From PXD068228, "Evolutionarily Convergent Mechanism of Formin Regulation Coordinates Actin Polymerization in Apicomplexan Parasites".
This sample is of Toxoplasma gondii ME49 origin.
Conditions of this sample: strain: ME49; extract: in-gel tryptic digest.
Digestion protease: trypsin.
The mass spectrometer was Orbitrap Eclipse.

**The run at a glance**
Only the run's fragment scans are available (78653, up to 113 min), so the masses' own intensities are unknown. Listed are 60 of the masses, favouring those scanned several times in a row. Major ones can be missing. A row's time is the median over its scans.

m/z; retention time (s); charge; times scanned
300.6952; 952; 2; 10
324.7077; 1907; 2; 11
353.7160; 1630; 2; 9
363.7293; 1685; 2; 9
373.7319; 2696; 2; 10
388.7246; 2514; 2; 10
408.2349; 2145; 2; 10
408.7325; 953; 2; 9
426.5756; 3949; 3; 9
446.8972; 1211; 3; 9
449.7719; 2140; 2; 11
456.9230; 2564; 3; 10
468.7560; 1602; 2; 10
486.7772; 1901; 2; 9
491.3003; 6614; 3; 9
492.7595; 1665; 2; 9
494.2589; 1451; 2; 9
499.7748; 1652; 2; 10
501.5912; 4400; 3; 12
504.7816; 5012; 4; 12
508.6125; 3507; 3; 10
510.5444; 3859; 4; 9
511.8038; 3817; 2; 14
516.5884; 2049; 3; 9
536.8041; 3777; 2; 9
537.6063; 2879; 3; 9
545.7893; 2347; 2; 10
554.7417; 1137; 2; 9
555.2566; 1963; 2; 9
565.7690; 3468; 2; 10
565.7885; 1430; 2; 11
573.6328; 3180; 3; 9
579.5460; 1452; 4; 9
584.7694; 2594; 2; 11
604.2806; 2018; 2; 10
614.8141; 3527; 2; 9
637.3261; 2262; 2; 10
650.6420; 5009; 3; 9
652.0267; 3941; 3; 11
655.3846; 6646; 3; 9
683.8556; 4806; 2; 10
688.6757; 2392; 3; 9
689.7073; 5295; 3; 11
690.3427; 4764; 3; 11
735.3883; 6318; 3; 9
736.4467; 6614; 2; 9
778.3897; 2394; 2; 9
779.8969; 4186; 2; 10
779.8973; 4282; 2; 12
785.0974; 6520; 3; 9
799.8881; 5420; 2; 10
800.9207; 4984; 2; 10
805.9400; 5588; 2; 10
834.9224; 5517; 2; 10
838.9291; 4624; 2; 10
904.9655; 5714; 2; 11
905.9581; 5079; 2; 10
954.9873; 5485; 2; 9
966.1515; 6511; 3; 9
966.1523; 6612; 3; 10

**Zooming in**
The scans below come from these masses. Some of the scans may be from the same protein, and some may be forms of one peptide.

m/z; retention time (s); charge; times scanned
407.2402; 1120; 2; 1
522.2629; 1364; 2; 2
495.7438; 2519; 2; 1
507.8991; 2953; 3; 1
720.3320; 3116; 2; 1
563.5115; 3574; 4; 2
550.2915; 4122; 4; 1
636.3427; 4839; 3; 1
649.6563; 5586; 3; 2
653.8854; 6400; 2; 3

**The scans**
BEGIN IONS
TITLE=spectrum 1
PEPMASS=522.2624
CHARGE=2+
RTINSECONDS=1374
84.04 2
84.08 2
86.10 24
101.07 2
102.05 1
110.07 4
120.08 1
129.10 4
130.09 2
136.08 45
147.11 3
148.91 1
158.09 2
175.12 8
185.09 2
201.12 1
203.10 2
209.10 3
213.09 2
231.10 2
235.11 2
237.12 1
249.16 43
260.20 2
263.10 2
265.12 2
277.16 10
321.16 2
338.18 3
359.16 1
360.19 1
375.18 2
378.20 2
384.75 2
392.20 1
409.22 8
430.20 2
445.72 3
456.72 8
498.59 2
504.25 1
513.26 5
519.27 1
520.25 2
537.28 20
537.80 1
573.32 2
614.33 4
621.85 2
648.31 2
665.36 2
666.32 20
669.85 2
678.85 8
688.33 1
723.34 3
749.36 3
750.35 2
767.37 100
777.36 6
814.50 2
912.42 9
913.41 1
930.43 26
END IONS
First choice: LYTEQAYR (99%)
Interpreted peaks:
84.04,imm E-H2O
86.10,imm L/I
101.07,imm Q
102.05,imm E
136.08,imm Y
158.09,y1-NH3
175.12,y1
203.10,internal-TE-CO
213.09,internal-TE-H2O
231.10,internal-TE
235.11,internal-AY
237.12,internal-YT-CO
249.16,a2
265.12,internal-YT
277.16,b2
321.16,y2-NH3
338.18,y2
359.16,internal-TEQ
360.19,b3-H2O
375.18,y6-H2O^2
378.20,b3
392.20,y3-NH3
409.22,y3
430.20,internal-TEQA
456.72,y7-H2O^2
513.26,p-H2O^2
519.27,y4-H2O
520.25,y4-NH3
537.28,y4
648.31,y5-H2O
666.32,y5
688.33,b6-H2O
749.36,y6-H2O
750.35,y6-NH3
767.37,y6
912.42,y7-H2O
913.41,y7-NH3
930.43,y7

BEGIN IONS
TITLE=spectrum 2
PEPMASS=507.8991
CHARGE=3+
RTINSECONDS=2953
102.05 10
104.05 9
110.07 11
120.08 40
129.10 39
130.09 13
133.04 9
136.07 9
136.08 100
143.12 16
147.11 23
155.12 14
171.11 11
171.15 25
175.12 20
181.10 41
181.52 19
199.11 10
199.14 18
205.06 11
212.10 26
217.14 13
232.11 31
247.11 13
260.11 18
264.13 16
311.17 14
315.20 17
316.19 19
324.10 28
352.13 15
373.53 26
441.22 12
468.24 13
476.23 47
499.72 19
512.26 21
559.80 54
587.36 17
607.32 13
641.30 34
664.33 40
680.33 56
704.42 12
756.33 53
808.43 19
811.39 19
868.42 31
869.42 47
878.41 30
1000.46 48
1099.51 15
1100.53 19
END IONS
First choice: YC[Carbamidomethyl]VVMLDEAHER (99%)
Interpreted peaks:
102.05,imm E
104.05,imm M
110.07,imm H
133.04,imm C(cam)
136.08,imm Y
175.12,y1
324.10,b2
441.22,y3
512.26,y4
641.30,y5
756.33,y6
869.42,y7
1000.46,y8
1099.51,y9

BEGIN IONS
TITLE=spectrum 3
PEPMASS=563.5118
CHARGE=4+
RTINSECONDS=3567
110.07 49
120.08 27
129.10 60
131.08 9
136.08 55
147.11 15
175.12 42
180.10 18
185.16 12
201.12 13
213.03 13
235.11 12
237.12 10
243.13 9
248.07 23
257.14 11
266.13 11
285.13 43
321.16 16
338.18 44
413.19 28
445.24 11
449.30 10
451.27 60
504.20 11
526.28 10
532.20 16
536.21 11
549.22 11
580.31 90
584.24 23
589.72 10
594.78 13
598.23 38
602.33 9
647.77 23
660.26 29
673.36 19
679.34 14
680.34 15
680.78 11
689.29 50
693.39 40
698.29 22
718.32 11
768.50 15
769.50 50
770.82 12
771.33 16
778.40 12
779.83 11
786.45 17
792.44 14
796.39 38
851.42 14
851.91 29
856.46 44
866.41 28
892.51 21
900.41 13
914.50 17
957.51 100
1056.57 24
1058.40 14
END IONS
First choice: SC[Carbamidomethyl]FHQPEGDHVTYLEIYR (99%)
Interpreted peaks:
110.07,imm H
120.08,imm F
136.08,imm Y
175.12,y1
201.12,internal-VT
243.13,internal-LE
248.07,b2
257.14,internal-FH-CO
266.13,internal-HQ
285.13,internal-FH
321.16,y2-NH3
338.18,y2
413.19,internal-FHQ
451.27,y3
504.20,a4
532.20,b4
536.21,internal-PEGDH
580.31,y4
589.72,b10-NH3^2
598.23,b10^2
647.77,b11^2
660.26,b5
689.29,b12-H2O^2
693.39,y5
698.29,b12^2
770.82,b13-H2O^2
771.33,b13-H2O^2+i
779.83,b13^2
796.39,y13^2
851.42,y14-H2O^2
851.91,y14-NH3^2
856.46,y6
957.51,y7
1056.57,y8
1058.40,b9

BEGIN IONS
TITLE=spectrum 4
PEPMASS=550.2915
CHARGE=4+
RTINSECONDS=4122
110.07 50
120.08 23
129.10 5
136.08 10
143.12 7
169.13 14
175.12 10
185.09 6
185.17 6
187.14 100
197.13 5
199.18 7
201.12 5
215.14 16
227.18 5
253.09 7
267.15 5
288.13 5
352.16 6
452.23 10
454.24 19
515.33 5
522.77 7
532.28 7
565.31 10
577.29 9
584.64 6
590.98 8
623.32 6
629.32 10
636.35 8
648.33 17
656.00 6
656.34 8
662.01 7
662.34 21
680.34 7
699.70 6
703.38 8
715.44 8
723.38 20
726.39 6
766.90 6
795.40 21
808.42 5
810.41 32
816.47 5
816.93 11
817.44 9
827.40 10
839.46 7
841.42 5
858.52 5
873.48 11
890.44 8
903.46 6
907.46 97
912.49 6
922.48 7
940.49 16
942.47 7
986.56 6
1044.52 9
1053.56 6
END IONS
First choice: TLVDHTQVFLHPSSALYNR (99%)
Interpreted peaks:
110.07,imm H
120.08,imm F
136.08,imm Y
175.12,y1
185.09,internal-PS
187.14,a2
197.13,b2-H2O
215.14,b2
253.09,internal-DH
352.16,internal-VDH
452.23,y3
454.24,y8^2
522.77,y9^2
565.31,y4
636.35,y5
662.01,y17^3
699.70,y18^3
723.38,y6
795.40,b7
808.42,b15-H2O^2
810.41,y7
816.93,y14^2
890.44,y8-NH3
907.46,y8
1044.52,y9

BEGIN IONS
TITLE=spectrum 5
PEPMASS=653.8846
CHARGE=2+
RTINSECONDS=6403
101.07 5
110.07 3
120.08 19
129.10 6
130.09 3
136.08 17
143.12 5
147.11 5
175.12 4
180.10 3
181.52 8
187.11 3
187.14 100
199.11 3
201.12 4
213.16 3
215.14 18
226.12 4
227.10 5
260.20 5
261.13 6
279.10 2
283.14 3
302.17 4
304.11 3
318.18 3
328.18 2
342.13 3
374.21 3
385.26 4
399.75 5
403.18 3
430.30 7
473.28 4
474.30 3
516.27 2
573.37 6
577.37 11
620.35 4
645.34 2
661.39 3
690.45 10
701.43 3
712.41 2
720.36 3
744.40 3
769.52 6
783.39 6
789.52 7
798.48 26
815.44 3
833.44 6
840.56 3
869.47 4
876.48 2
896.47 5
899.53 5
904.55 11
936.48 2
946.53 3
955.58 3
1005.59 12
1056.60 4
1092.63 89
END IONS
First choice: TISTDVLFGLLK (99%)
Interpreted peaks:
120.08,imm F
129.10,y1-H2O
130.09,y1-NH3
147.11,y1
187.14,a2
201.12,internal-IS
213.16,internal-VL
215.14,b2
260.20,y2
302.17,b3
304.11,internal-STD
318.18,internal-LFG
328.18,internal-DVL
403.18,internal-STDV
430.30,y4
577.37,y5
690.45,y6
789.52,y7
904.55,y8
1005.59,y9
1092.63,y10

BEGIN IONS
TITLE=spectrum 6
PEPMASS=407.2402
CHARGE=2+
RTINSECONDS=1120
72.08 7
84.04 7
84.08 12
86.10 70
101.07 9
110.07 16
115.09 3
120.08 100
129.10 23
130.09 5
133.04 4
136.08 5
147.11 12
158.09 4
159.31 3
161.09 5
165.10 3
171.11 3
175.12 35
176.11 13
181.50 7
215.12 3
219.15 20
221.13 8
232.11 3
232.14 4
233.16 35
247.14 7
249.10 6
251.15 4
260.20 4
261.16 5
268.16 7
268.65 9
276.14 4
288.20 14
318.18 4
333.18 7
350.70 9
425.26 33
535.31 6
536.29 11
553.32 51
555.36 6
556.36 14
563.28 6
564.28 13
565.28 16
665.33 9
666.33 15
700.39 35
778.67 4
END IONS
First choice: LFALHGR (90%)
Interpreted peaks:
86.10,imm L/I
110.07,imm H
120.08,imm F
158.09,y1-NH3
175.12,y1
215.12,y2-NH3
232.14,y2
233.16,a2
251.15,internal-LH
261.16,b2
268.65,y5-NH3^2
350.70,y6^2
536.29,y5-NH3
553.32,y5
700.39,y6

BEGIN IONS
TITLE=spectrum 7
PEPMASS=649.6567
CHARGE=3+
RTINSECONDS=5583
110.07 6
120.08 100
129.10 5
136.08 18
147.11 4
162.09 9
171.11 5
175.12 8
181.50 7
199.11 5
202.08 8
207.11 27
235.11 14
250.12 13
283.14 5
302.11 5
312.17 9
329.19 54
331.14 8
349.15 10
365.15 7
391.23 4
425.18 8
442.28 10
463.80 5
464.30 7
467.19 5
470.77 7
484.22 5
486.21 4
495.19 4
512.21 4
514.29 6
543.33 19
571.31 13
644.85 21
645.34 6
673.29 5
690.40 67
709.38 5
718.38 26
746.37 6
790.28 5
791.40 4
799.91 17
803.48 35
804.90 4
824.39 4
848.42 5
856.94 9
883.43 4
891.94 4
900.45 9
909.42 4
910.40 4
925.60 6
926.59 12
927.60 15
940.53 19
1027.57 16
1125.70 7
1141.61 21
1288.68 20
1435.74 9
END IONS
First choice: FSNYFFNSHIFTIPGR (99%)
Interpreted peaks:
110.07,imm H
120.08,imm F
136.08,imm Y
175.12,y1
202.08,internal-SN
207.11,a2
235.11,b2
312.17,y3-NH3
329.19,y3
331.14,b3-H2O
349.15,b3
365.15,internal-SNY
425.18,internal-NYF
442.28,y4
470.77,y8^2
484.22,a4
486.21,internal-FNSH
495.19,b4-NH3
512.21,b4
514.29,y9^2
543.33,y5
571.31,y10^2
644.85,y11^2
690.40,y6
709.38,y12-H2O^2
718.38,y12^2
791.40,y13-NH3^2
799.91,y13^2
803.48,y7
848.42,y14-NH3^2
856.94,y14^2
891.94,y15-NH3^2
900.45,y15^2
940.53,y8
1027.57,y9
1141.61,y10
1288.68,y11
1435.74,y12

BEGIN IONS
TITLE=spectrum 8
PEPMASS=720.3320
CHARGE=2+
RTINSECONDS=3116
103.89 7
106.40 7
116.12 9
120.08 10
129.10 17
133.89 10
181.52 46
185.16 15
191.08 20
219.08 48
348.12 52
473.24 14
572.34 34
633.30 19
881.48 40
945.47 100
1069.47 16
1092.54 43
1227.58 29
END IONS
First choice: M[Oxidation]AEFPM[Oxidation]EPQLSK (90%)
Interpreted peaks:
120.08,imm F
129.10,y1-H2O
191.08,a2
219.08,b2
348.12,b3
473.24,y8^2
572.34,y5
881.48,y8-CH4SO
945.47,y8
1092.54,y9

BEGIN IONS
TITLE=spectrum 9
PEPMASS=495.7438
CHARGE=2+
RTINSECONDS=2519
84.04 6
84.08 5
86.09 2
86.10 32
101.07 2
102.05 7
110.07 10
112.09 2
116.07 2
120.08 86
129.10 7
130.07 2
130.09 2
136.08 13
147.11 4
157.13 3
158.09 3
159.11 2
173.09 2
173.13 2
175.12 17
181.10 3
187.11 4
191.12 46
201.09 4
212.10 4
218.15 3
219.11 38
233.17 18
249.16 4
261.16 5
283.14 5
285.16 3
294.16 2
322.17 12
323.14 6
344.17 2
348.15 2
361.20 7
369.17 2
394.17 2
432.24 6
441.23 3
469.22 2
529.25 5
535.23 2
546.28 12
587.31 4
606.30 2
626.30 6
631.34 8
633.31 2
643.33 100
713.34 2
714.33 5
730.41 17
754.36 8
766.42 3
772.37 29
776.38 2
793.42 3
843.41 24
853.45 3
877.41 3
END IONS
First choice: FAEPNAWR (99%)
Interpreted peaks:
84.04,imm E-H2O
102.05,imm E
112.09,imm R-NH3
120.08,imm F
158.09,y1-NH3
173.09,internal-AE-CO
175.12,y1
191.12,a2
201.09,internal-AE
212.10,internal-PN
219.11,b2
283.14,internal-PNA
322.17,y5^2
344.17,y2-NH3
348.15,b3
361.20,y2
432.24,y3
469.22,internal-PNAW
529.25,y4-NH3
546.28,y4
626.30,y5-NH3
643.33,y5
754.36,y6-H2O
772.37,y6
843.41,y7

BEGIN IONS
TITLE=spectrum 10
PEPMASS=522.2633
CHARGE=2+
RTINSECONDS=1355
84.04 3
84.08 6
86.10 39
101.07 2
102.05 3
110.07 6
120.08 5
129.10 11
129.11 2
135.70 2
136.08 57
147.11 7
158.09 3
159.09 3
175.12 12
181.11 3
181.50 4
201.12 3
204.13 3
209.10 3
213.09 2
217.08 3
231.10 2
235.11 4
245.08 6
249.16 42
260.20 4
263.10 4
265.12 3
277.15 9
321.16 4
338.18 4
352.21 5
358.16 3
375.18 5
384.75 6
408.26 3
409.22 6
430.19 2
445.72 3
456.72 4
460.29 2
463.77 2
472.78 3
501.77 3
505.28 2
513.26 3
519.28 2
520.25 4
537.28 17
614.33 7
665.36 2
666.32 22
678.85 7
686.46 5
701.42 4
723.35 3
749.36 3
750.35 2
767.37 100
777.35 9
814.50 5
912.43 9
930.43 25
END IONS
The same precursor as scan 1 and at about the same time. Shared peaks include that scan's b2, y1, y2, y3, y4, y5, y6 and y7.
First choice: LYTEQAYR (99%)
Interpreted peaks:
84.04,imm E-H2O
86.10,imm L/I
101.07,imm Q
102.05,imm E
136.08,imm Y
158.09,y1-NH3
175.12,y1
213.09,internal-TE-H2O
231.10,internal-TE
235.11,internal-AY
249.16,a2
265.12,internal-YT
277.15,b2
321.16,y2-NH3
338.18,y2
375.18,y6-H2O^2
409.22,y3
430.19,internal-TEQA
456.72,y7-H2O^2
513.26,p-H2O^2
520.25,y4-NH3
537.28,y4
666.32,y5
749.36,y6-H2O
750.35,y6-NH3
767.37,y6
912.43,y7-H2O
930.43,y7

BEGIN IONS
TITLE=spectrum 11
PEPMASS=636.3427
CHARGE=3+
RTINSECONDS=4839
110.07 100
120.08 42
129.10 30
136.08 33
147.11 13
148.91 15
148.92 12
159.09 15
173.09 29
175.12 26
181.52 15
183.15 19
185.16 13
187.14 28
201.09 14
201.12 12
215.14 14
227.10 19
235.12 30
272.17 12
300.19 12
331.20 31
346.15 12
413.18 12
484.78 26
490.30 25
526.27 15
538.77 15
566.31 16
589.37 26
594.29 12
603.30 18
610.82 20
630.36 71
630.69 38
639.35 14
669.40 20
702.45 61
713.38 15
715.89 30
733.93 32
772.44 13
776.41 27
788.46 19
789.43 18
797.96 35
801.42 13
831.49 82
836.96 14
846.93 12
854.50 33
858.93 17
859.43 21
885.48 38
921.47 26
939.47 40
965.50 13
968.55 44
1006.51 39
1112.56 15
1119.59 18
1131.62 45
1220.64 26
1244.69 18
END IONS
First choice: HPEWLIYHELVLTTR (99%)
Interpreted peaks:
110.07,imm H
136.08,imm Y
159.09,imm W
175.12,y1
187.14,internal-LT-CO
215.14,internal-LT
227.10,internal-PE
235.12,b2
346.15,b3-H2O
413.18,internal-PEW
484.78,y8^2
490.30,y4
526.27,internal-PEWL
538.77,b8^2
566.31,y9^2
589.37,y5
594.29,b9-H2O^2
603.30,b9^2
702.45,y6
772.44,y12^2
776.41,b6
831.49,y7
836.96,y13^2
885.48,y14^2
921.47,b7-H2O
939.47,b7
968.55,y8
1131.62,y9
1244.69,y10

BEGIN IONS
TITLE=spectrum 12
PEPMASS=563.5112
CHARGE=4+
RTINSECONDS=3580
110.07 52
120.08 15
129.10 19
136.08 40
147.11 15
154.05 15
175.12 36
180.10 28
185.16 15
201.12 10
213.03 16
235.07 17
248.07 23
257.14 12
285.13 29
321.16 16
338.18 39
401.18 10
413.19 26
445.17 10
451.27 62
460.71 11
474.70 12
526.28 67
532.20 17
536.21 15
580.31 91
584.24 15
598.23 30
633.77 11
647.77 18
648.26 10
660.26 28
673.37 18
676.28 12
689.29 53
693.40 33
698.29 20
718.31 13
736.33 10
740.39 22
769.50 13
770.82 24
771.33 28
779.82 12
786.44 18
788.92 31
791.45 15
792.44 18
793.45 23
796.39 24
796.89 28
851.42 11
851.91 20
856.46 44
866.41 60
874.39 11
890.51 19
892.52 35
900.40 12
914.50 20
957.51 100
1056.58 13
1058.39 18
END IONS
Same precursor as scan 3 and at about the same time. Recurring here: scan 3's y2, y3, y4, y5, y6, y7, y8 and y13^2.
First choice: SC[Carbamidomethyl]FHQPEGDHVTYLEIYR (99%)
Interpreted peaks:
110.07,imm H
120.08,imm F
136.08,imm Y
175.12,y1
201.12,internal-VT
248.07,b2
257.14,internal-FH-CO
285.13,internal-FH
321.16,y2-NH3
338.18,y2
413.19,internal-FHQ
445.17,internal-C[Carbamidomethyl]FH
451.27,y3
532.20,b4
536.21,internal-PEGDH
580.31,y4
598.23,b10^2
647.77,b11^2
660.26,b5
689.29,b12-H2O^2
693.40,y5
698.29,b12^2
770.82,b13-H2O^2
771.33,b13-H2O^2+i
779.82,b13^2
796.39,y13^2
796.89,y13^2+i
851.42,y14-H2O^2
851.91,y14-NH3^2
856.46,y6
957.51,y7
1056.58,y8
1058.39,b9

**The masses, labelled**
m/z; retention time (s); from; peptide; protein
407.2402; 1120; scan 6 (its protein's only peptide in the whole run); LFALHGR; Alpha/beta hydrolase fold domain-containing protein (S8FB39) (rests on one peptide)
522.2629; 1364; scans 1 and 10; LYTEQAYR; RNA helicase (A0A125YKC6)
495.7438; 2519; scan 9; FAEPNAWR; RNA helicase (A0A125YKC6)
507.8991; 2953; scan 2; YC[Carbamidomethyl]VVMLDEAHER; RNA helicase (A0A125YKC6)
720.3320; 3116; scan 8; M[Oxidation]AEFPM[Oxidation]EPQLSK; RNA helicase (A0A125YKC6)
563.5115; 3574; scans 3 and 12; SC[Carbamidomethyl]FHQPEGDHVTYLEIYR; RNA helicase (A0A125YKC6)
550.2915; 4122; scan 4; TLVDHTQVFLHPSSALYNR; RNA helicase (A0A125YKC6)
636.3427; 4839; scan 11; HPEWLIYHELVLTTR; RNA helicase (A0A125YKC6)
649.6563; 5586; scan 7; FSNYFFNSHIFTIPGR; RNA helicase (A0A125YKC6)
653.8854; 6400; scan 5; TISTDVLFGLLK; RNA helicase (A0A125YKC6)

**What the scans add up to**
- Scans 1, 2, 3, 4, 5, 7, 8, 9, 10, 11 and 12: 9 peptides of RNA helicase (TGME49_312280, A0A125YKC6). These scans cover residues 666-689, 712-727, 890-897, 968-979, 1021-1038, 1114-1147 and 1193-1200 of its 1206 residues.